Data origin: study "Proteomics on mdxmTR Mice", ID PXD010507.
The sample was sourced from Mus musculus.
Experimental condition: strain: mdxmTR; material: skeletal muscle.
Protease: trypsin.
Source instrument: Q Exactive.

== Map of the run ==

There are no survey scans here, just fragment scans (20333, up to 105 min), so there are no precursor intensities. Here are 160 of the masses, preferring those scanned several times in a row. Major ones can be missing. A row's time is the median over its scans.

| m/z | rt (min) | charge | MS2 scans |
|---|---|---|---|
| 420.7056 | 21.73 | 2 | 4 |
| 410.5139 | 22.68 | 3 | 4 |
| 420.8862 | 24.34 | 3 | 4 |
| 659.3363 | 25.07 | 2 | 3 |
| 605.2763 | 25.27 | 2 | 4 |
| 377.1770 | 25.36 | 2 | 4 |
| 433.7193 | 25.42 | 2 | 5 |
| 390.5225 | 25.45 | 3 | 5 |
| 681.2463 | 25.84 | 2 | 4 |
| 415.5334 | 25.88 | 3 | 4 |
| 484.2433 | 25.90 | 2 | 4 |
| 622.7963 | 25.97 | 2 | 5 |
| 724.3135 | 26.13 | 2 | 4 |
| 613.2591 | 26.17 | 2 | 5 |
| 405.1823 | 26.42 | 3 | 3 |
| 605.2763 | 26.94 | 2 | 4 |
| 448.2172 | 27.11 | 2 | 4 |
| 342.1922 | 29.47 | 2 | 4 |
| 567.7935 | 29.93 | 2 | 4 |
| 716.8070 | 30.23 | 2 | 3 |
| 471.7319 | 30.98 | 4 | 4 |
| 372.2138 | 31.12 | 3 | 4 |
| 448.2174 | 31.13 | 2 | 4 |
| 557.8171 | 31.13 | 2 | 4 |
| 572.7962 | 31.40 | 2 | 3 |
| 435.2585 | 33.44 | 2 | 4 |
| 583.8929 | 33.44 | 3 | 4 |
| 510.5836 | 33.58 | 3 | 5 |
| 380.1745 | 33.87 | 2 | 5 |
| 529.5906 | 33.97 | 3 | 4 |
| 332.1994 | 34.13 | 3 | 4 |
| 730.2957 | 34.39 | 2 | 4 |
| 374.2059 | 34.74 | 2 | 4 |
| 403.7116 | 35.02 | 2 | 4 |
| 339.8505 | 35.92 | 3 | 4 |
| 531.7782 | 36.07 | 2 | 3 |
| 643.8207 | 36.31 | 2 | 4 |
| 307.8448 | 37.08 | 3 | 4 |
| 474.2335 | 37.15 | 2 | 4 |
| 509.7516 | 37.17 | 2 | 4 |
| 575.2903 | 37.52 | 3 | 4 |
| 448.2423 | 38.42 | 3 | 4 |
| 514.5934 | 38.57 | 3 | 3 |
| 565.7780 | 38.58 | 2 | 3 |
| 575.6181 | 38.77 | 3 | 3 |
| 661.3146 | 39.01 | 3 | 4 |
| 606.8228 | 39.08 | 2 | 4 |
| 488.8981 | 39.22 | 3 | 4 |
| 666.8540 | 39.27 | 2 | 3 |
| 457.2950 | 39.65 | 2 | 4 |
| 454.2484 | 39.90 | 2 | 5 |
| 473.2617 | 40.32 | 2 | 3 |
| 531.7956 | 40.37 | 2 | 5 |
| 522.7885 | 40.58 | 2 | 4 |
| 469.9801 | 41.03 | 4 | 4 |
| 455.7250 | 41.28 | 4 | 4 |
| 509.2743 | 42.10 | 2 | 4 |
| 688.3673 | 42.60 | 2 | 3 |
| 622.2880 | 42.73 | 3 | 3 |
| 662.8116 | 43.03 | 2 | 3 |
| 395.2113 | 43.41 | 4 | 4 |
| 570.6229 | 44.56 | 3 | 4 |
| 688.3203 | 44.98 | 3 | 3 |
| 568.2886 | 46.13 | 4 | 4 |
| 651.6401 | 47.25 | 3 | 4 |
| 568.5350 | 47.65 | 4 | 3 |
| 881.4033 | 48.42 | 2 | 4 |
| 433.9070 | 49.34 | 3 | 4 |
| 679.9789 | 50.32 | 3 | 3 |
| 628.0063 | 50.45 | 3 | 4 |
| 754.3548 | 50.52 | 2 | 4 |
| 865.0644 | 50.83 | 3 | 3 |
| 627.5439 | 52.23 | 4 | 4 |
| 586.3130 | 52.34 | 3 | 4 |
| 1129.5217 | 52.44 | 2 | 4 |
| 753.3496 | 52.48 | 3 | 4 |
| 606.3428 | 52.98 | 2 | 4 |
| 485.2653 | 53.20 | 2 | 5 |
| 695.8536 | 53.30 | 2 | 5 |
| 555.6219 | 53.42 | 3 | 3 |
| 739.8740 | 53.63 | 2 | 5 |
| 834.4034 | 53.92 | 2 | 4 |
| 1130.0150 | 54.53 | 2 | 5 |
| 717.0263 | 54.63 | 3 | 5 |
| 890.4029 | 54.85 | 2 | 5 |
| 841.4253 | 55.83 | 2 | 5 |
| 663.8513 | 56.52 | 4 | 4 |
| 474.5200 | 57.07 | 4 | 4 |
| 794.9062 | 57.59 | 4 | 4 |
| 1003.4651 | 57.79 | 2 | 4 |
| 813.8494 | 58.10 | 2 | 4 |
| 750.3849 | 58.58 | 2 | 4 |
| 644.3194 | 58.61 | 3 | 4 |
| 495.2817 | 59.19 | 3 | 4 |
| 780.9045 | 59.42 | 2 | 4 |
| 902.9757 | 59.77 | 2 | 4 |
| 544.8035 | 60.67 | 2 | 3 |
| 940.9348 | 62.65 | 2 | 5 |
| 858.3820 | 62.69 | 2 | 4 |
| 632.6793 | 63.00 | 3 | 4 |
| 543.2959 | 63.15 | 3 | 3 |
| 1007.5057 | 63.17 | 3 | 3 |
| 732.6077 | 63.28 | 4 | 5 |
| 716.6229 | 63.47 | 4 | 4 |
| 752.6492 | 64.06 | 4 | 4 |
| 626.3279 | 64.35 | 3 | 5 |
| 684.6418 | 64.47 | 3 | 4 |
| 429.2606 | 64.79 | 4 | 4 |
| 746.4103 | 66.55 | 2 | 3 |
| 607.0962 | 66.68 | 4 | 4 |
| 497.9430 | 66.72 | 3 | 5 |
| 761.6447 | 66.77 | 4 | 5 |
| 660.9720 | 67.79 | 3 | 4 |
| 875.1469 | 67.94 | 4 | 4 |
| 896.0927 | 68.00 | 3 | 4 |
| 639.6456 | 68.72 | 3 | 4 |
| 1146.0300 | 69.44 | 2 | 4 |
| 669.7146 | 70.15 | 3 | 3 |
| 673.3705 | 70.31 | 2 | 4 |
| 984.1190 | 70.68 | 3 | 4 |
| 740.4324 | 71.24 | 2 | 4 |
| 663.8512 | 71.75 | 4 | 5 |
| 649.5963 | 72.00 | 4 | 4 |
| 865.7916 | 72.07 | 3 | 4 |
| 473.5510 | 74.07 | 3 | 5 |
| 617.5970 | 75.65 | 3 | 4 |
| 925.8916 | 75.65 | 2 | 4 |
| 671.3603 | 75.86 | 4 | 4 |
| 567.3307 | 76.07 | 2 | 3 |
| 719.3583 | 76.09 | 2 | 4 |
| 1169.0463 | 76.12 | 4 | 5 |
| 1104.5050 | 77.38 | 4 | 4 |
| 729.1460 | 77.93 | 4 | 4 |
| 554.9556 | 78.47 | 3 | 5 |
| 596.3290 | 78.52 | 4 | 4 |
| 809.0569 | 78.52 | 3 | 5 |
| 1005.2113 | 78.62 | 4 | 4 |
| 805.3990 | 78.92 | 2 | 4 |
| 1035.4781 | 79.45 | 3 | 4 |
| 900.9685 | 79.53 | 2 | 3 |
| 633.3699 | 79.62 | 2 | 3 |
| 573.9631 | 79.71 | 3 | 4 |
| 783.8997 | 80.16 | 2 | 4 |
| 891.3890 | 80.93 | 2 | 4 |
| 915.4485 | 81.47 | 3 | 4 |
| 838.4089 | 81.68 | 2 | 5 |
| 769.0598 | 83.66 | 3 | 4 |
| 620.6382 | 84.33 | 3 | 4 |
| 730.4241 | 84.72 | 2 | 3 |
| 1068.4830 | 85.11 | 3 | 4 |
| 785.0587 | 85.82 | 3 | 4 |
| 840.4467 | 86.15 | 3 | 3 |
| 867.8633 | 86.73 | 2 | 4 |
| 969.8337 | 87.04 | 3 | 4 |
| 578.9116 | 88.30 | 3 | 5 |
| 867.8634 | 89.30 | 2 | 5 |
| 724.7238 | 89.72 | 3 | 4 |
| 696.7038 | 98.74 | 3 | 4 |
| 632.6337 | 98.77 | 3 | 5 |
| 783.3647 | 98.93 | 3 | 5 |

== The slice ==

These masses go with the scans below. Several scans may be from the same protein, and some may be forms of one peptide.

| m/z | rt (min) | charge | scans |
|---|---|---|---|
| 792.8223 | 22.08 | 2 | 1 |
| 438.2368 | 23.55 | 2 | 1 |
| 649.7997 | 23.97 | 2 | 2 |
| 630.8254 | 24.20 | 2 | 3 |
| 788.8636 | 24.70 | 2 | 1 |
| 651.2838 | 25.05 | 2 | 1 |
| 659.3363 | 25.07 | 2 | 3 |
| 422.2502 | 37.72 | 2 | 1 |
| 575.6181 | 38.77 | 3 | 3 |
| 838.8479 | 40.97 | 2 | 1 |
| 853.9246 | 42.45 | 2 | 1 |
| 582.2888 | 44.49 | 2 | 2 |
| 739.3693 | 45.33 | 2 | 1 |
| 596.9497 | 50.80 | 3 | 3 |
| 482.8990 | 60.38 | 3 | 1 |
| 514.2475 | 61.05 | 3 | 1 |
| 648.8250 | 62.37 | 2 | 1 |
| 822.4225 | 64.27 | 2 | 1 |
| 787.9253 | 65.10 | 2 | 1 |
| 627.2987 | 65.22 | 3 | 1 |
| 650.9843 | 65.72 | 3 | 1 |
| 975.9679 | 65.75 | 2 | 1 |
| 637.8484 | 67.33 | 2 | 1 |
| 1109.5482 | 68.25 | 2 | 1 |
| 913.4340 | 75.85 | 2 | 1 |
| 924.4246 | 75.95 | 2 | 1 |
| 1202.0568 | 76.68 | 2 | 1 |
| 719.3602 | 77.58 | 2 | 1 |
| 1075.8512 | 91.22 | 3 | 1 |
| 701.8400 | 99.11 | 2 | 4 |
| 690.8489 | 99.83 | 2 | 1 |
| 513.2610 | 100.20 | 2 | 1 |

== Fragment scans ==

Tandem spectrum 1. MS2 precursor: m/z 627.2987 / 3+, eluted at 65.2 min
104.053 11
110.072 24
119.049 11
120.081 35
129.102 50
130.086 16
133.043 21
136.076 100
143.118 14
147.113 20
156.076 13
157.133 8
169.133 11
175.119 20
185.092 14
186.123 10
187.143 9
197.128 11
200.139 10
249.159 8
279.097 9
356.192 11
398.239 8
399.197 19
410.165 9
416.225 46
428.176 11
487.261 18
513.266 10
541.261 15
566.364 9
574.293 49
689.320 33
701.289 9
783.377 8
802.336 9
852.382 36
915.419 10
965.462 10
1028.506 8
Labelled peaks:
m/z 175.119: y1
m/z 416.225: y4
m/z 487.261: y5
m/z 574.293: y6
m/z 689.320: y7
m/z 852.382: y8
m/z 965.462: y9
m/z 428.176: b5
m/z 541.261: b6
m/z 701.289: b7
m/z 802.336: b8
m/z 915.419: b9
m/z 1028.506: b10
m/z 399.197: y4-NH3
m/z 410.165: b5-H2O
m/z 185.092: a2
m/z 513.266: a6
m/z 279.097: internal YD
m/z 133.043: immonium C(cam)
m/z 136.076: immonium Y
Rank 1: DPASGIC[+57.0215]TLLYDSAPSGR
How sure: very strong, 99%
Alternative assignments: none

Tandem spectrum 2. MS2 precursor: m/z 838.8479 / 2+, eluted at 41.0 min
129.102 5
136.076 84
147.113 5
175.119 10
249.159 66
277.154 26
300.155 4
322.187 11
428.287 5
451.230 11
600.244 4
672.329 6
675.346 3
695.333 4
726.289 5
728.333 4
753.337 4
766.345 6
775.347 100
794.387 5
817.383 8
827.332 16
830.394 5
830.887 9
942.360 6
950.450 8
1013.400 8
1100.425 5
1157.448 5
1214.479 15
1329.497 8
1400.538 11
Labelled peaks:
m/z 175.119: y1
m/z 322.187: y2
m/z 451.230: y3
m/z 726.289: y5
m/z 827.332: y6
m/z 942.360: y7
m/z 1013.400: y8
m/z 1100.425: y9
m/z 1157.448: y10
m/z 1214.479: y11
m/z 1329.497: y12
m/z 1400.538: y13
m/z 277.154: b2
m/z 249.159: a2
m/z 300.155: internal LAD
m/z 136.076: immonium Y
Rank 1: YLADGGSADTC[+57.0215]DEFR
How sure: very strong, 99%
Alternative assignments: none

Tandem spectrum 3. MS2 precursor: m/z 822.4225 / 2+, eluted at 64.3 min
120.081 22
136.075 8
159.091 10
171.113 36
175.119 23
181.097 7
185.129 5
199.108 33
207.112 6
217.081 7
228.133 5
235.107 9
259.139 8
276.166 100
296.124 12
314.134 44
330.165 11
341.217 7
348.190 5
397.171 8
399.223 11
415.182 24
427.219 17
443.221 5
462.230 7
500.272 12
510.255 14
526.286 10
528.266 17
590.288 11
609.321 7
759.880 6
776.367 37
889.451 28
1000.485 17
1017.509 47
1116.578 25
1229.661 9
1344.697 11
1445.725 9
Labelled peaks:
m/z 175.119: y1
m/z 276.166: y2
m/z 462.230: y4
m/z 590.288: y5
m/z 776.367: y6
m/z 889.451: y7
m/z 1017.509: y8
m/z 1116.578: y9
m/z 1229.661: y10
m/z 1344.697: y11
m/z 1445.725: y12
m/z 199.108: b2
m/z 415.182: b4
m/z 528.266: b5
m/z 259.139: y2-NH3
m/z 1000.485: y8-NH3
m/z 181.097: b2-H2O
m/z 397.171: b4-H2O
m/z 510.255: b5-H2O
m/z 609.321: b6-H2O
m/z 171.113: a2
m/z 500.272: a5
m/z 217.081: internal TD
m/z 228.133: internal VQ
m/z 296.124: internal PTD-H2O
m/z 314.134: internal PTD
m/z 330.165: internal TDL
m/z 341.217: internal LVQ
m/z 427.219: internal PTDL
m/z 526.286: internal PTDLV
m/z 159.091: immonium W
Rank 1: TPTDLVQLWQADTR
How sure: very strong, 99%
Alternative assignments: none

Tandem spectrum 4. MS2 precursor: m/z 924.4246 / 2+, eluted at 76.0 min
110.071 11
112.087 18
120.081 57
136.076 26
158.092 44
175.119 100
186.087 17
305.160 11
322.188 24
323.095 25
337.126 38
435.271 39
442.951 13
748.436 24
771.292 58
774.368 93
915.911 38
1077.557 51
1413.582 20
Labelled peaks:
m/z 175.119: y1
m/z 322.188: y2
m/z 435.271: y3
m/z 748.436: y6
m/z 1077.557: y9
m/z 186.087: b2
m/z 323.095: b3
m/z 771.292: b7
m/z 1413.582: b13
m/z 305.160: y2-NH3
m/z 158.092: a2
m/z 915.911: prec-NH3++
m/z 112.087: immonium R-NH3
m/z 120.081: immonium F
m/z 136.076: immonium Y
Rank 1: NADGYIDAEELAEIFR and a sodium ion in place of a proton (+21.982 Da), position not fixed by the fragments
How sure: weak, 40%
Alternative assignments: none

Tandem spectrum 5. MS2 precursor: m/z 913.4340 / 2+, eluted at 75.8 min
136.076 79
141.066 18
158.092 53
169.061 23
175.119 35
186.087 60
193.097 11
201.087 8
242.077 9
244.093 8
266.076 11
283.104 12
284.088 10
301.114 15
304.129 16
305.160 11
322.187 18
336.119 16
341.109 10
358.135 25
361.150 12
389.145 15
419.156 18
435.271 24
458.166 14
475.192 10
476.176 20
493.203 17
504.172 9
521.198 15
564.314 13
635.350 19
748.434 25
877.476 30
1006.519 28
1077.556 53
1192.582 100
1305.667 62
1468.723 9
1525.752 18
Labelled peaks:
m/z 175.119: y1
m/z 322.187: y2
m/z 435.271: y3
m/z 564.314: y4
m/z 635.350: y5
m/z 748.434: y6
m/z 877.476: y7
m/z 1006.519: y8
m/z 1077.556: y9
m/z 1192.582: y10
m/z 1305.667: y11
m/z 1468.723: y12
m/z 1525.752: y13
m/z 186.087: b2
m/z 301.114: b3
m/z 358.135: b4
m/z 521.198: b5
m/z 305.160: y2-NH3
m/z 169.061: b2-NH3
m/z 283.104: b3-H2O
m/z 284.088: b3-NH3
m/z 341.109: b4-NH3
m/z 504.172: b5-NH3
m/z 158.092: a2
m/z 493.203: a5
m/z 201.087: internal AE
m/z 244.093: internal ADG
m/z 336.119: internal DGY
m/z 136.076: immonium Y
Rank 1: NADGYIDAEELAEIFR
How sure: very strong, 99%
Alternative assignments: none

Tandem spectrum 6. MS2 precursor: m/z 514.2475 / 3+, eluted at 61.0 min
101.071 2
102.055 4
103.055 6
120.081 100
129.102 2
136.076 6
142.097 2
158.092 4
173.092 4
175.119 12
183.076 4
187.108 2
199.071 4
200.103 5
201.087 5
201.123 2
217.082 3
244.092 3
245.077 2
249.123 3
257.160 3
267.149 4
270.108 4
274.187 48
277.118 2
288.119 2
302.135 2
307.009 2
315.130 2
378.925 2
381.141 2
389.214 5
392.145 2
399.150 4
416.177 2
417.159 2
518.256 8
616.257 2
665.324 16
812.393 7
Labelled peaks:
m/z 175.119: y1
m/z 274.187: y2
m/z 389.214: y3
m/z 518.256: y4
m/z 665.324: y5
m/z 812.393: y6
m/z 200.103: b2
m/z 315.130: b3
m/z 416.177: b4
m/z 616.257: b6
m/z 158.092: y1-NH3
m/z 257.160: y2-NH3
m/z 183.076: b2-NH3
m/z 399.150: b4-NH3
m/z 173.092: internal TA
m/z 199.071: internal DT-H2O
m/z 201.087: internal AE
m/z 217.082: internal DT
m/z 244.092: internal QD
m/z 245.077: internal ED
m/z 249.123: internal FE-CO
m/z 270.108: internal DTA-H2O
m/z 277.118: internal FE
m/z 288.119: internal DTA
m/z 302.135: internal TAE
m/z 392.145: internal FED
m/z 417.159: internal DTAE
m/z 101.071: immonium Q
m/z 102.055: immonium E
m/z 120.081: immonium F
Rank 1: AQDTAELFFEDVR
How sure: very strong, 99%
Alternative assignments: none

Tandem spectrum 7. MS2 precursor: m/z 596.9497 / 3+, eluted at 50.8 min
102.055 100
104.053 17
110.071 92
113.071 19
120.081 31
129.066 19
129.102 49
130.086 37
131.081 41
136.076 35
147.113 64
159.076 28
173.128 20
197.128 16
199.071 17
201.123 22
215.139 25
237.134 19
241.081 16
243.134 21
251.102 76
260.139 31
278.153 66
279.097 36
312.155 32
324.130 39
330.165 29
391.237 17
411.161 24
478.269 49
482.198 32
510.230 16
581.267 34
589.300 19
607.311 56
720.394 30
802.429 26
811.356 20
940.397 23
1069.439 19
Labelled peaks:
m/z 147.113: y1
m/z 278.153: y2
m/z 391.237: y3
m/z 478.269: y4
m/z 607.311: y5
m/z 720.394: y6
m/z 159.076: b2
m/z 482.198: b5
m/z 581.267: b6
m/z 811.356: b8
m/z 940.397: b9
m/z 1069.439: b10
m/z 129.102: y1-H2O
m/z 130.086: y1-NH3
m/z 589.300: y5-H2O
m/z 131.081: a2
m/z 173.128: internal VT-CO
m/z 201.123: internal VT
m/z 215.139: internal EI-CO
m/z 237.134: internal HV
m/z 243.134: internal EI
m/z 312.155: internal VTE-H2O
m/z 324.130: internal GEH
m/z 330.165: internal VTE
m/z 411.161: internal SGEH
m/z 102.055: immonium E
m/z 104.053: immonium M
m/z 110.071: immonium H
Rank 1: ASGEHVTEEEIESLMK
How sure: very strong, 99%
Alternative assignments: none

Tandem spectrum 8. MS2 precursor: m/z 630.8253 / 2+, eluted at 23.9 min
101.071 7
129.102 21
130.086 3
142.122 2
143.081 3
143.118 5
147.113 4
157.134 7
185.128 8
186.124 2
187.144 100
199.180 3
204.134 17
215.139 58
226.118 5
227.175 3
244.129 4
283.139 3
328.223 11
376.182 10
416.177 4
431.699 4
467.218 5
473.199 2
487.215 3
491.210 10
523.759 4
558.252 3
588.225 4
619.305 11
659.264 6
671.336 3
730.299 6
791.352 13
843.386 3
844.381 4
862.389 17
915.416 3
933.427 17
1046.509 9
Labelled peaks:
m/z 147.113: y1
m/z 204.134: y2
m/z 376.182: y4
m/z 491.210: y5
m/z 619.305: y6
m/z 791.352: y8
m/z 862.389: y9
m/z 431.699: y9++
m/z 933.427: y10
m/z 467.218: y10++
m/z 1046.509: y11
m/z 523.759: y11++
m/z 215.139: b2
m/z 328.223: b3
m/z 129.102: y1-H2O
m/z 130.086: y1-NH3
m/z 186.124: y2-H2O
m/z 473.199: y5-H2O
m/z 844.381: y9-H2O
m/z 915.416: y10-H2O
m/z 187.144: a2
m/z 143.081: internal AA
m/z 157.134: internal LA-CO
m/z 185.128: internal LA
m/z 199.180: internal LL-CO
m/z 227.175: internal LL
m/z 244.129: internal DK
m/z 416.177: internal GDKD
Rank 1: TLLAAGDKDGDGK
How sure: very strong, 99%
Alternative assignments: none

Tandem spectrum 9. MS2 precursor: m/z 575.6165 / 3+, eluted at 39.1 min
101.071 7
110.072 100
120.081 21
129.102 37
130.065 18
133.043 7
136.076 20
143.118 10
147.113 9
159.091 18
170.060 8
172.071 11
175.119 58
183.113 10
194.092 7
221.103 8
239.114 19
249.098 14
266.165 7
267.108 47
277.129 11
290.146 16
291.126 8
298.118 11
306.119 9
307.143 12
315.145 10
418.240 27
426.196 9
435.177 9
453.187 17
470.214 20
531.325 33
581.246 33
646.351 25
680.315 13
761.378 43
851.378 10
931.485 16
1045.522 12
Labelled peaks:
m/z 175.119: y1
m/z 290.146: y2
m/z 418.240: y3
m/z 531.325: y4
m/z 266.165: y4++
m/z 646.351: y5
m/z 761.378: y6
m/z 931.485: y8
m/z 1045.522: y9
m/z 267.108: b2
m/z 453.187: b3
m/z 581.246: b4
m/z 291.126: b4++
m/z 680.315: b5
m/z 851.378: b7
m/z 426.196: b7++
m/z 249.098: b2-H2O
m/z 435.177: b3-H2O
m/z 239.114: a2
m/z 172.071: internal NG
m/z 315.145: internal WQ
m/z 101.071: immonium Q
m/z 110.072: immonium H
m/z 159.091: immonium W
Rank 1: HEWQVNGLDDIKDR
How sure: very strong, 99%
Alternative assignments: none

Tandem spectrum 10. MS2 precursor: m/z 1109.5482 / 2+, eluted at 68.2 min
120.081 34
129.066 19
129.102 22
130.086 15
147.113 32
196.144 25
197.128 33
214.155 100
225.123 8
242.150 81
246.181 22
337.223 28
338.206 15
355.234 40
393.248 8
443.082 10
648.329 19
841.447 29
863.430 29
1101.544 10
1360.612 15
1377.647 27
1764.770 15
Labelled peaks:
m/z 147.113: y1
m/z 246.181: y2
m/z 393.248: y3
m/z 841.447: y7
m/z 1764.770: y16
m/z 242.150: b2
m/z 355.234: b3
m/z 648.329: b6
m/z 1377.647: b13
m/z 129.102: y1-H2O
m/z 130.086: y1-NH3
m/z 225.123: b2-NH3
m/z 337.223: b3-H2O
m/z 338.206: b3-NH3
m/z 1360.612: b13-NH3
m/z 214.155: a2
m/z 120.081: immonium F
Rank 1: QILVGDIGDTVEDPYTSFVK plus a sodium ion in place of a proton (+21.982 Da), site not determined
How sure: weak, 40%
Alternative assignments: none

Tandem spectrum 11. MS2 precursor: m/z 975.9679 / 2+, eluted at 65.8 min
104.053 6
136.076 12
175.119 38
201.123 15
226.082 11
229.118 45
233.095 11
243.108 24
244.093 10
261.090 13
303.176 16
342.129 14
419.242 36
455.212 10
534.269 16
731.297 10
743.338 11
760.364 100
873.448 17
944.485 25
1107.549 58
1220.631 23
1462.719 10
Labelled peaks:
m/z 175.119: y1
m/z 419.242: y3
m/z 534.269: y4
m/z 760.364: y6
m/z 873.448: y7
m/z 944.485: y8
m/z 1107.549: y9
m/z 1220.631: y10
m/z 229.118: b2
m/z 731.297: b6
m/z 743.338: y6-NH3
m/z 201.123: a2
m/z 226.082: internal EN-H2O
m/z 233.095: internal EM-CO
m/z 243.108: internal NQ
m/z 244.093: internal EN
m/z 261.090: internal EM
m/z 342.129: internal PED
m/z 455.212: internal IPED
m/z 104.053: immonium M
m/z 136.076: immonium Y
Rank 1: VEMENQIYAIPEDIMR
How sure: very strong, 99%
Alternative assignments: none

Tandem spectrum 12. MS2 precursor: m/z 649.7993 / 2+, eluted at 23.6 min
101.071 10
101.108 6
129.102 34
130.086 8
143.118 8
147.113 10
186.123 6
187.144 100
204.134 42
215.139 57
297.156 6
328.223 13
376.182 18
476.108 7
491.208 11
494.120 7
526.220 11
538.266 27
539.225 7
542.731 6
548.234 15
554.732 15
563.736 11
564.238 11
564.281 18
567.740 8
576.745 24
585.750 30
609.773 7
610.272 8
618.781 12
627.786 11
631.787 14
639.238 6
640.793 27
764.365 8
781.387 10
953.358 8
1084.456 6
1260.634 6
Against scan 8, the neutral mass is about 37.95 Da heavier. Shared peaks include scan 8's b2, b3, y1, y2, y4 and y5. Shifted by that mass, divided by the ion's charge: that scan's y11 to 1084.456, y11++ to 542.731.
Labelled peaks:
m/z 147.113: y1
m/z 204.134: y2
m/z 376.182: y4
m/z 491.208: y5
m/z 1084.456: y11
m/z 542.731: y11++
m/z 215.139: b2
m/z 328.223: b3
m/z 548.234: b11++
m/z 576.745: b12++
m/z 129.102: y1-H2O
m/z 130.086: y1-NH3
m/z 186.123: y2-H2O
m/z 953.358: y10-H2O
m/z 539.225: b11-H2O++
m/z 567.740: b12-H2O++
m/z 187.144: a2
m/z 640.793: prec-H2O++
m/z 101.108: immonium K
Rank 1: TLLAAGDKDGDGK + a calcium ion in place of two protons (+37.947 Da) (site open)
How sure: strong, 90%
Alternative assignments: none

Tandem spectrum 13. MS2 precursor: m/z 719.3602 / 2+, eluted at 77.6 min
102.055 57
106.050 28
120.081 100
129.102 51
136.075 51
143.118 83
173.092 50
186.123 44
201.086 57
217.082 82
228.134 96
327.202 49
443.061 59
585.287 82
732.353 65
Labelled peaks:
m/z 106.050: y1
m/z 228.134: b2
m/z 327.202: b3
m/z 585.287: b5
m/z 732.353: b6
m/z 217.082: y2-H2O
m/z 143.118: a1
m/z 173.092: internal AE-CO
m/z 201.086: internal AE
m/z 102.055: immonium E
m/z 120.081: immonium F
Rank 1: [+57.0215]-IGVEEFSTLVAES
How sure: weak, 40%
Alternative assignments: none

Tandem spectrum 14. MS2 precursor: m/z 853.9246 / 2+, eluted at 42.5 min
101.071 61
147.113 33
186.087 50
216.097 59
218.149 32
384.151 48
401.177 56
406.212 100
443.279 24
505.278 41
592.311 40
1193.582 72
Labelled peaks:
m/z 147.113: y1
m/z 218.149: y2
m/z 406.212: y4
m/z 505.278: y5
m/z 592.311: y6
m/z 1193.582: y12
m/z 216.097: b2
m/z 401.177: b4
m/z 384.151: b4-NH3
m/z 186.087: internal QG
m/z 101.071: immonium Q
Rank 1: TNQGISELNASSVGMAK
How sure: very strong, 99%
Alternative assignments: none

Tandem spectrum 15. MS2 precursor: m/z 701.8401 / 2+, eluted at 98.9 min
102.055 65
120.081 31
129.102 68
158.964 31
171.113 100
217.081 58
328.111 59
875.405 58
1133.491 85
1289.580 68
Labelled peaks:
m/z 328.111: y3
m/z 875.405: y8
m/z 1133.491: y10
m/z 1289.580: y12
m/z 171.113: b2
m/z 102.055: immonium E
m/z 120.081: immonium F
Rank 1: IGVEEFSTLVAES, carrying a sodium ion in place of a proton (+21.982 Da) at an undetermined site
How sure: weak, 40%
Alternative assignments: none

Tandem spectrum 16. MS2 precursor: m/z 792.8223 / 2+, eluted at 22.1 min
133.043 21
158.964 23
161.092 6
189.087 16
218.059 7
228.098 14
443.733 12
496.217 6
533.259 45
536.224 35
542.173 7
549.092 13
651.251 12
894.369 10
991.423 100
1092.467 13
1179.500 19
Labelled peaks:
m/z 536.224: y5
m/z 651.251: y6
m/z 894.369: y9
m/z 991.423: y10
m/z 496.217: y10++
m/z 1092.467: y11
m/z 1179.500: y12
m/z 189.087: b2
m/z 228.098: b3-H2O
m/z 161.092: a2
m/z 218.059: internal GC[+57.0215]
m/z 133.043: immonium C(cam)
Rank 1: TSGC[+57.0215]STPSGVDC[+57.0215]GSGR
How sure: strong, 90%
Alternative assignments: none

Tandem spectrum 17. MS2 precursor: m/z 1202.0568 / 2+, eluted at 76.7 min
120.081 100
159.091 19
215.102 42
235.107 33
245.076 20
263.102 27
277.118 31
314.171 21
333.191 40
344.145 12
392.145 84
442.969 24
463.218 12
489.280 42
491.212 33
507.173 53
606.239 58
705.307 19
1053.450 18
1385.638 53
Labelled peaks:
m/z 333.191: y2
m/z 489.280: y4
m/z 1385.638: y12
m/z 215.102: b2
m/z 491.212: b4
m/z 606.239: b5
m/z 705.307: b6
m/z 463.218: a4
m/z 235.107: internal SF
m/z 245.076: internal ED
m/z 263.102: internal DF
m/z 277.118: internal FE
m/z 314.171: internal IAE
m/z 344.145: internal EDV
m/z 392.145: internal DFE
m/z 507.173: internal DFED
m/z 120.081: immonium F
m/z 159.091: immonium W
Rank 1: VDFEDVIAEPEGTYSFDGVWK
How sure: strong, 90%
Alternative assignments: none

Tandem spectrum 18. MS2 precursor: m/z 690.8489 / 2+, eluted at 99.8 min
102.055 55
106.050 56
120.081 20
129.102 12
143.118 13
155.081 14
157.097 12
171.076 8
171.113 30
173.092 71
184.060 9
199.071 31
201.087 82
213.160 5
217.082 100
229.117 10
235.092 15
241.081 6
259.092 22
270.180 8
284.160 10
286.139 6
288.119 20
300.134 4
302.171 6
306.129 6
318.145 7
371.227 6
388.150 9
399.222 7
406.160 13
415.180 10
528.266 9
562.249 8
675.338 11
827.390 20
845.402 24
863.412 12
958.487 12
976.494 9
Labelled peaks:
m/z 106.050: y1
m/z 235.092: y2
m/z 306.129: y3
m/z 171.113: b2
m/z 270.180: b3
m/z 399.222: b4
m/z 528.266: b5
m/z 675.338: b6
m/z 863.412: b8
m/z 976.494: b9
m/z 217.082: y2-H2O
m/z 288.119: y3-H2O
m/z 845.402: b8-H2O
m/z 958.487: b9-H2O
m/z 143.118: a2
m/z 371.227: a4
m/z 129.102: internal GV-CO
m/z 157.097: internal GV
m/z 173.092: internal AE-CO
m/z 201.087: internal AE
m/z 213.160: internal LV
m/z 229.117: internal VE
m/z 241.081: internal EE-H2O
m/z 259.092: internal EE
m/z 284.160: internal STL-H2O
m/z 286.139: internal GVE
m/z 302.171: internal STL
m/z 388.150: internal EEF-H2O
m/z 406.160: internal EEF
m/z 415.180: internal GVEE
m/z 102.055: immonium E
m/z 120.081: immonium F
Rank 1: IGVEEFSTLVAES
How sure: very strong, 99%
Alternative assignments: none

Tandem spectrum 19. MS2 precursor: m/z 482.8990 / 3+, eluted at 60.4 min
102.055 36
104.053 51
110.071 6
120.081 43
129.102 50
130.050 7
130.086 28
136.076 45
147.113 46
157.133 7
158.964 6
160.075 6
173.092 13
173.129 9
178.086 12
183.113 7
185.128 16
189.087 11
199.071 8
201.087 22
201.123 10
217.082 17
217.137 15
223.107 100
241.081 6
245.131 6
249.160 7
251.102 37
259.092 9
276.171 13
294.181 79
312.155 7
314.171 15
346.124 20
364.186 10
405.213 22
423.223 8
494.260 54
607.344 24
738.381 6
Labelled peaks:
m/z 147.113: y1
m/z 294.181: y2
m/z 423.223: y3
m/z 494.260: y4
m/z 607.344: y5
m/z 738.381: y6
m/z 251.102: b2
m/z 364.186: b3
m/z 129.102: y1-H2O
m/z 130.086: y1-NH3
m/z 276.171: y2-H2O
m/z 405.213: y3-H2O
m/z 223.107: a2
m/z 157.133: internal IA-CO
m/z 173.092: internal AE-CO
m/z 173.129: internal LS-CO
m/z 183.113: internal LS-H2O
m/z 185.128: internal IA
m/z 189.087: internal SE-CO
m/z 199.071: internal SE-H2O
m/z 201.087: internal AE
m/z 201.123: internal LS
m/z 217.082: internal SE
m/z 217.137: internal MI-CO
m/z 241.081: internal EE-H2O
m/z 245.131: internal MI
m/z 259.092: internal EE
m/z 314.171: internal IAE
m/z 346.124: internal SEE
m/z 102.055: immonium E
m/z 104.053: immonium M
m/z 120.081: immonium F
m/z 136.076: immonium Y
Rank 1: SYLSEEMIAEFK
How sure: very strong, 99%
Alternative assignments: none

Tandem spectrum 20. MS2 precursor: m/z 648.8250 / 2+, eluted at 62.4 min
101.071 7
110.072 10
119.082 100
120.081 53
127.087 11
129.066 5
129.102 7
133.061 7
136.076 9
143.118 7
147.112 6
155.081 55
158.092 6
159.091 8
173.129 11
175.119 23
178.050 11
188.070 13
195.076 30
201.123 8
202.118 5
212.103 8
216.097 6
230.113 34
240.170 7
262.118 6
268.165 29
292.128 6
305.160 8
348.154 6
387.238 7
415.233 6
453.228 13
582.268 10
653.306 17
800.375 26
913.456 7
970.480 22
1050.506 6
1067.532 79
Labelled peaks:
m/z 175.119: y1
m/z 453.228: y3
m/z 582.268: y4
m/z 653.306: y5
m/z 800.375: y6
m/z 913.456: y7
m/z 970.480: y8
m/z 1067.532: y9
m/z 230.113: b2
m/z 158.092: y1-NH3
m/z 305.160: y2-NH3
m/z 1050.506: y9-NH3
m/z 212.103: b2-H2O
m/z 202.118: a2
m/z 127.087: internal PG-CO
m/z 155.081: internal PG
m/z 268.165: internal PGL
m/z 348.154: internal FAE
m/z 415.233: internal PGLF
m/z 101.071: immonium Q
m/z 120.081: immonium F
Rank 1: TQPGLFAEMFR
How sure: very strong, 99%
Alternative assignments: none

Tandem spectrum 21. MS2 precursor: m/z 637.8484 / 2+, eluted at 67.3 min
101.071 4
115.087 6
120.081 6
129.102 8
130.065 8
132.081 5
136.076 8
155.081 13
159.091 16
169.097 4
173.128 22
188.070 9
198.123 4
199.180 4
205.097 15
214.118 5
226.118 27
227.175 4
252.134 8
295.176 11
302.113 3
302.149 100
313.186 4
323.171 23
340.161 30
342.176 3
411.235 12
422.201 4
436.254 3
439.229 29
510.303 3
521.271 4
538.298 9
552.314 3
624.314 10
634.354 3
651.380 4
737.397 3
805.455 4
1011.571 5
Labelled peaks:
m/z 205.097: y1
m/z 302.149: y2
m/z 624.314: y6
m/z 737.397: y7
m/z 226.118: b2
m/z 340.161: b3
m/z 439.229: b4
m/z 538.298: b5
m/z 651.380: b6
m/z 805.455: b8
m/z 422.201: b4-NH3
m/z 521.271: b5-NH3
m/z 634.354: b6-NH3
m/z 198.123: a2
m/z 411.235: a4
m/z 510.303: a5
m/z 155.081: internal PG
m/z 169.097: internal PA
m/z 214.118: internal NV
m/z 252.134: internal PGP
m/z 313.186: internal NVV
m/z 323.171: internal PGPA
m/z 342.176: internal QNV
m/z 101.071: immonium Q
m/z 159.091: immonium W
Rank 1: PQNVVLPGPAPW
How sure: very strong, 99%
Alternative assignments: none

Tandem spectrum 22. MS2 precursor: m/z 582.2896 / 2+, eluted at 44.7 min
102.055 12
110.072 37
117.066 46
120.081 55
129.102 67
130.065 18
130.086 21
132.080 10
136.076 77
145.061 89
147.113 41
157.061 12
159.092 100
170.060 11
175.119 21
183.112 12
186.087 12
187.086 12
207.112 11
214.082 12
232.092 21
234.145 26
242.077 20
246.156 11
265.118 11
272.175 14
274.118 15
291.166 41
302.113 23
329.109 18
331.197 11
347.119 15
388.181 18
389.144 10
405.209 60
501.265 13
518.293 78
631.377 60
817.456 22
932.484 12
Labelled peaks:
m/z 147.113: y1
m/z 234.145: y2
m/z 291.166: y3
m/z 405.209: y4
m/z 518.293: y5
m/z 631.377: y6
m/z 817.456: y7
m/z 932.484: y8
m/z 145.061: b2
m/z 232.092: b3
m/z 347.119: b4
m/z 129.102: y1-H2O
m/z 130.086: y1-NH3
m/z 388.181: y4-NH3
m/z 501.265: y5-NH3
m/z 214.082: b3-H2O
m/z 329.109: b4-H2O
m/z 117.066: a2
m/z 274.118: internal DW-CO
m/z 302.113: internal DW
m/z 389.144: internal SDW
m/z 159.092: immonium W
Rank 1: SGSDWILNGSK
How sure: very strong, 99%
Alternative assignments: none

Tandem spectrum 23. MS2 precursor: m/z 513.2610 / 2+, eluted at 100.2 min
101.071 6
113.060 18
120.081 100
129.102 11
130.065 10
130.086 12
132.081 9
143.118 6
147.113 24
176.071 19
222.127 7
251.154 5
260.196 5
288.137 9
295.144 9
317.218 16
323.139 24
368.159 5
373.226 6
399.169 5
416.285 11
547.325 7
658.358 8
Labelled peaks: no ion series assigned
Rank 1: not identified

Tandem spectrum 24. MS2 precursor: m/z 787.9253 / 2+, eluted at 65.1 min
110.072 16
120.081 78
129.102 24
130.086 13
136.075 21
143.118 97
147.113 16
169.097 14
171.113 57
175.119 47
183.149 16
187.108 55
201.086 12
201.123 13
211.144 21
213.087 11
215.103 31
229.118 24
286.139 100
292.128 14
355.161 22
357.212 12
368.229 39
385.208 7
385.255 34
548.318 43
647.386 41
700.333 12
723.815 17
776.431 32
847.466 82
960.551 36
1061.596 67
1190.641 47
Labelled peaks:
m/z 175.119: y1
m/z 385.255: y3
m/z 548.318: y4
m/z 647.386: y5
m/z 776.431: y6
m/z 847.466: y7
m/z 960.551: y8
m/z 1061.596: y9
m/z 1190.641: y10
m/z 171.113: b2
m/z 286.139: b3
m/z 385.208: b4
m/z 368.229: y3-NH3
m/z 143.118: a2
m/z 357.212: a4
m/z 183.149: internal PI-CO
m/z 187.108: internal DV-CO
m/z 201.086: internal AE
m/z 201.123: internal ID-CO
m/z 211.144: internal PI
m/z 215.103: internal DV
m/z 229.118: internal ID
m/z 136.075: immonium Y
Rank 1: GIDVETIAEVYPIR
How sure: very strong, 99%
Alternative assignments: none

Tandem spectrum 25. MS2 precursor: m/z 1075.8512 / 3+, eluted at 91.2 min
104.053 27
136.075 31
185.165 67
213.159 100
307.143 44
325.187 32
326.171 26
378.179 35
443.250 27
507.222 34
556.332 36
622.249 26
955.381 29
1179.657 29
Labelled peaks:
m/z 307.143: y2
m/z 378.179: y3
m/z 507.222: y4
m/z 622.249: y5
m/z 955.381: y8
m/z 213.159: b2
m/z 556.332: b5
m/z 1179.657: b11
m/z 185.165: a2
m/z 325.187: internal PIN
m/z 326.171: internal IDP
m/z 104.053: immonium M
m/z 136.075: immonium Y
Rank 1: VIITEIDPINALQAAMEGYEVTTMDEAC[+57.0215]K
How sure: strong, 90%
Alternative assignments: none

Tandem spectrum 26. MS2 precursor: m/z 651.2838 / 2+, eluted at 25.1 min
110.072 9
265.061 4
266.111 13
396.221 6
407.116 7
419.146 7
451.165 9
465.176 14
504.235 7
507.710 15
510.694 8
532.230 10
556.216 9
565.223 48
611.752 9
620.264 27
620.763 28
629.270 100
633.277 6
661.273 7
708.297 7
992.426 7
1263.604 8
Labelled peaks:
m/z 504.235: y4
m/z 419.146: b4
m/z 532.230: b5
m/z 661.273: b6
m/z 110.072: immonium H
Rank 1: TSDDLEHENNK
How sure: strong, 90%
Alternative assignments: none

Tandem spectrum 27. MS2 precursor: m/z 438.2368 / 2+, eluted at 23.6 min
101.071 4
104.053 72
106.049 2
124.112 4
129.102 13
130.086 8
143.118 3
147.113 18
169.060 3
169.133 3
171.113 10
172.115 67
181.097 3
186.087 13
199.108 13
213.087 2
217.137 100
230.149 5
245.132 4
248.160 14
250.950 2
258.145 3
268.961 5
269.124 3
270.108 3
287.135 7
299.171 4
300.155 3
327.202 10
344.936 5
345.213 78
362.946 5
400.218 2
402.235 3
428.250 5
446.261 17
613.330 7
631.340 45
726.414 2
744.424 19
Labelled peaks:
m/z 147.113: y1
m/z 248.160: y2
m/z 345.213: y3
m/z 446.261: y4
m/z 631.340: y6
m/z 744.424: y7
m/z 245.132: b2
m/z 129.102: y1-H2O
m/z 130.086: y1-NH3
m/z 230.149: y2-H2O
m/z 327.202: y3-H2O
m/z 428.250: y4-H2O
m/z 613.330: y6-H2O
m/z 726.414: y7-H2O
m/z 217.137: a2
m/z 143.118: internal LG-CO
m/z 171.113: internal LG
m/z 181.097: internal TP-H2O
m/z 186.087: internal GQ
m/z 199.108: internal TP
m/z 269.124: internal GQT-H2O
m/z 287.135: internal GQT
m/z 299.171: internal LGQ
m/z 300.155: internal TPT
m/z 400.218: internal LGQT
m/z 101.071: immonium Q
m/z 104.053: immonium M
Rank 1: MLGQTPTK
How sure: very strong, 99%
Alternative assignments: none

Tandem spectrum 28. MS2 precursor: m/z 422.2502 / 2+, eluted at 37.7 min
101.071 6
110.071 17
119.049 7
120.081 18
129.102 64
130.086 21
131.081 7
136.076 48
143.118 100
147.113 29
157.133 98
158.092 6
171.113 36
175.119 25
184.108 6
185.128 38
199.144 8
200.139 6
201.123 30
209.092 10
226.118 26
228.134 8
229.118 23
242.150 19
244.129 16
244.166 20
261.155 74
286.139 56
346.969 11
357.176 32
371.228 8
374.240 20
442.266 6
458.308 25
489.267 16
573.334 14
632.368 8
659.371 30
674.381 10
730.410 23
Labelled peaks:
m/z 147.113: y1
m/z 261.155: y2
m/z 374.240: y3
m/z 489.267: y4
m/z 659.371: y6
m/z 730.410: y7
m/z 185.128: b2
m/z 242.150: b3
m/z 129.102: y1-H2O
m/z 130.086: y1-NH3
m/z 244.129: y2-NH3
m/z 157.133: a2
m/z 286.139: internal GLD
m/z 357.176: internal AGLD
Rank 1: LAGLDINK
How sure: very strong, 99%
Alternative assignments: none

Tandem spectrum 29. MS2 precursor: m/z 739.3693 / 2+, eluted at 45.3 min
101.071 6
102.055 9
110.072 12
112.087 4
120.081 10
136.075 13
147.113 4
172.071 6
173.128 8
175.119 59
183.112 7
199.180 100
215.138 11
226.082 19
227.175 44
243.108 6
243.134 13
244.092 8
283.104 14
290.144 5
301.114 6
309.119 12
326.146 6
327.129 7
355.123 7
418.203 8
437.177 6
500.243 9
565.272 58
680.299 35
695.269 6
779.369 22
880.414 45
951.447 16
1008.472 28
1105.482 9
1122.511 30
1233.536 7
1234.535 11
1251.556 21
Labelled peaks:
m/z 175.119: y1
m/z 290.144: y2
m/z 418.203: y3
m/z 565.272: y4
m/z 680.299: y5
m/z 779.369: y6
m/z 880.414: y7
m/z 951.447: y8
m/z 1008.472: y9
m/z 1122.511: y10
m/z 1251.556: y11
m/z 227.175: b2
m/z 1105.482: y10-NH3
m/z 1233.536: y11-H2O
m/z 1234.535: y11-NH3
m/z 199.180: a2
m/z 172.071: internal NG
m/z 215.138: internal LE-CO
m/z 226.082: internal EN-H2O
m/z 243.108: internal NGA
m/z 243.134: internal LE
m/z 244.092: internal EN
m/z 283.104: internal ENG-H2O
m/z 301.114: internal ENG
m/z 101.071: immonium Q
m/z 102.055: immonium E
m/z 112.087: immonium R-NH3
m/z 120.081: immonium F
Rank 1: LLENGATVDFQDR
How sure: very strong, 99%
Alternative assignments: none

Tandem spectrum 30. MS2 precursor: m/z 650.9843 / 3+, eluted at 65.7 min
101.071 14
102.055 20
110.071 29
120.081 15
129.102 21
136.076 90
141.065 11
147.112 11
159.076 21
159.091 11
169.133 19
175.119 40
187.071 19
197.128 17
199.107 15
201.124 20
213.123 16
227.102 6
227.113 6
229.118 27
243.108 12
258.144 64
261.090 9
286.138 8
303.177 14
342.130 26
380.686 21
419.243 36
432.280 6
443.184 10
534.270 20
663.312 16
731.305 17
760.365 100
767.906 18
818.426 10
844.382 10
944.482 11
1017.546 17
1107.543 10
Same neutral mass as scan 11, at another charge and at about the same time. Shared peaks include scan 11's b2, b6, y1, y3, y4, y6, y8 and y9.
Labelled peaks:
m/z 175.119: y1
m/z 419.243: y3
m/z 534.270: y4
m/z 663.312: y5
m/z 760.365: y6
m/z 380.686: y6++
m/z 944.482: y8
m/z 1107.543: y9
m/z 229.118: b2
m/z 731.305: b6
m/z 844.382: b7
m/z 201.124: a2
m/z 199.107: internal PE-CO
m/z 227.102: internal PE
m/z 243.108: internal NQ
m/z 261.090: internal EM
m/z 342.130: internal PED
m/z 101.071: immonium Q
m/z 102.055: immonium E
m/z 136.076: immonium Y
Rank 1: VEMENQIYAIPEDIMR
How sure: very strong, 99%
Alternative assignments: none

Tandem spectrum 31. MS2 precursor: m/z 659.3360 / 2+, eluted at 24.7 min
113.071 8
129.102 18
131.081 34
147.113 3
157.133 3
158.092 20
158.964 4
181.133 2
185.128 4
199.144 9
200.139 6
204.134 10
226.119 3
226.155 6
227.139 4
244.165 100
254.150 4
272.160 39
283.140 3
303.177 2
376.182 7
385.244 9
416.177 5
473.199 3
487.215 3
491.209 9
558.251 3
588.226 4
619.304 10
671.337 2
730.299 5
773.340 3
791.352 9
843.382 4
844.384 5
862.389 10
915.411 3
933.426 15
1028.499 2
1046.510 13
Against scan 8, this peptide measures about 57.02 Da heavier. Shared peaks include that scan's y2, y4, y5, y6, y8, y9, y10 and y11. Shifted by that mass: scan 8's b2 to 272.160, b3 to 385.244.
Labelled peaks:
m/z 147.113: y1
m/z 204.134: y2
m/z 376.182: y4
m/z 491.209: y5
m/z 619.304: y6
m/z 791.352: y8
m/z 862.389: y9
m/z 933.426: y10
m/z 1046.510: y11
m/z 272.160: b2
m/z 385.244: b3
m/z 129.102: y1-H2O
m/z 473.199: y5-H2O
m/z 773.340: y8-H2O
m/z 844.384: y9-H2O
m/z 915.411: y10-H2O
m/z 1028.499: y11-H2O
m/z 254.150: b2-H2O
m/z 131.081: a1
m/z 244.165: a2
m/z 157.133: internal LA-CO
m/z 185.128: internal LA
m/z 416.177: internal GDKD
Rank 1: [+57.0215]-TLLAAGDKDGDGK
How sure: moderate, 65%
Alternative assignments: none

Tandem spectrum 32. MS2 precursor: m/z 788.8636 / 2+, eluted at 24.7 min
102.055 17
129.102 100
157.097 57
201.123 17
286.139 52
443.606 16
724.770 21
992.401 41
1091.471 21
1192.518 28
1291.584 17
Labelled peaks:
m/z 992.401: y9
m/z 1091.471: y10
m/z 1192.518: y11
m/z 1291.584: y12
m/z 157.097: b2
m/z 286.139: b3
m/z 129.102: a2
m/z 201.123: internal VT
m/z 102.055: immonium E
Rank 1: GVEVTVGHEQEEGGK plus a sodium ion in place of a proton (+21.982 Da), site not determined
How sure: weak, 40%
Alternative assignments: none

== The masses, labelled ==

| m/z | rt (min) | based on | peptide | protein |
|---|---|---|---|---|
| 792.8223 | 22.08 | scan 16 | TSGC[+57.0215]STPSGVDC[+57.0215]GSGR | Pdlim3 |
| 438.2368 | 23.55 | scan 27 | MLGQTPTK | Tnnc2 |
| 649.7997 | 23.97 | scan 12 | TLLAAGDKDGDGK, carrying a calcium ion in place of two protons (+37.947 Da) at an undetermined site | Pvalb |
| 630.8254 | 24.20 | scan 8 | TLLAAGDKDGDGK | Pvalb |
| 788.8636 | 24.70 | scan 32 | GVEVTVGHEQEEGGK plus a sodium ion in place of a proton (+21.982 Da), site not determined (only a guess) | Gatd3, if the peptide is right |
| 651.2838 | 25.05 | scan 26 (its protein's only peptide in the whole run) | TSDDLEHENNK | Plcb4 (rests on one peptide) |
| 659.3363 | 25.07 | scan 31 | [+57.0215]-TLLAAGDKDGDGK (uncertain) | Pvalb, if the peptide is right |
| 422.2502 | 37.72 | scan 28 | LAGLDINK | Pkia |
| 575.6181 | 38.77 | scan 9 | HEWQVNGLDDIKDR | Cfl2 |
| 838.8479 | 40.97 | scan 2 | YLADGGSADTC[+57.0215]DEFR | Ankrd2 |
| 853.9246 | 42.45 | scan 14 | TNQGISELNASSVGMAK | Phka1 |
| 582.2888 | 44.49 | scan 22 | SGSDWILNGSK | Acadl |
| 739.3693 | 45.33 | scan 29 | LLENGATVDFQDR | Ankrd2 |
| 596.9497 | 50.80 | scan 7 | ASGEHVTEEEIESLMK | Tnnc2 |
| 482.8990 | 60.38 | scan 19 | SYLSEEMIAEFK | Tnnc2 |
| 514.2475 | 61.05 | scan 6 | AQDTAELFFEDVR | Acadl |
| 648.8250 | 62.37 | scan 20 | TQPGLFAEMFR | Phka1 |
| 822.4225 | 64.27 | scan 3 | TPTDLVQLWQADTR | Ankrd2 |
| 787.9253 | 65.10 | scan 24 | GIDVETIAEVYPIR | Phka1 |
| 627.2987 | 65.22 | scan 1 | DPASGIC[+57.0215]TLLYDSAPSGR | Phka1 |
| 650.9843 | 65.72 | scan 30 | VEMENQIYAIPEDIMR | Hk2 |
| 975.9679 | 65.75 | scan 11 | VEMENQIYAIPEDIMR | Hk2 |
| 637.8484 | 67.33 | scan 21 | PQNVVLPGPAPW | Pdlim3 |
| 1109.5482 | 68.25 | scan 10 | QILVGDIGDTVEDPYTSFVK with a sodium ion in place of a proton (+21.982 Da) (unlocalised) (only a guess) | Cfl2, if the peptide is right |
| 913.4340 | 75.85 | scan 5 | NADGYIDAEELAEIFR | Tnnc2 |
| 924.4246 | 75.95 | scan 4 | NADGYIDAEELAEIFR, carrying a sodium ion in place of a proton (+21.982 Da) at an undetermined site (only a guess) | Tnnc2, if the peptide is right |
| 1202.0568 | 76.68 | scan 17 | VDFEDVIAEPEGTYSFDGVWK | Cav3 |
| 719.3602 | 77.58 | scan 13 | [+57.0215]-IGVEEFSTLVAES (only a guess) | Pvalb, if the peptide is right |
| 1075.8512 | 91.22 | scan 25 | VIITEIDPINALQAAMEGYEVTTMDEAC[+57.0215]K | Ahcy |
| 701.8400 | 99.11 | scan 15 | IGVEEFSTLVAES plus a sodium ion in place of a proton (+21.982 Da), site not determined (only a guess) | Pvalb, if the peptide is right |
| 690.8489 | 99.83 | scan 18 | IGVEEFSTLVAES | Pvalb |
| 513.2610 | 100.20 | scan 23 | no label | - |

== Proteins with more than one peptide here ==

- Scans 1, 14, 20 and 24: 4 peptides of Phosphorylase b kinase regulatory subunit alpha, skeletal muscle isoform (Phka1, P18826). These scans cover residues 190-206, 459-472, 908-918 and 1197-1214 of its 1241 residues.
- Scans 2, 3 and 29: 3 peptides of Ankyrin repeat domain-containing protein 2 (Ankrd2, Q9WV06). These scans cover residues 136-150, 169-181 and 284-297 of its 328 residues.
- Scans 5, 7, 19 and 27: 4 peptides of Troponin C, skeletal muscle (Tnnc2, P20801). These scans cover residues 10-21, 46-53 and 106-137 of its 160 residues. Scan 4 may belong here too.
- Scans 6 and 22: 2 peptides of Long-chain specific acyl-CoA dehydrogenase, mitochondrial (Acadl, P51174). These scans cover residues 191-201 and 255-267 of its 430 residues.
- Scans 8, 12 and 18: 2 peptides of Parvalbumin alpha (Pvalb, P32848). These scans cover residues 85-110 of its 110 residues. Scans 13, 15 and 31 may belong here too.
- Scans 16 and 21: 2 peptides of PDZ and LIM domain protein 3 (Pdlim3, A0A1B0GSX6). These scans cover residues 2-13 and 132-147 of its 364 residues.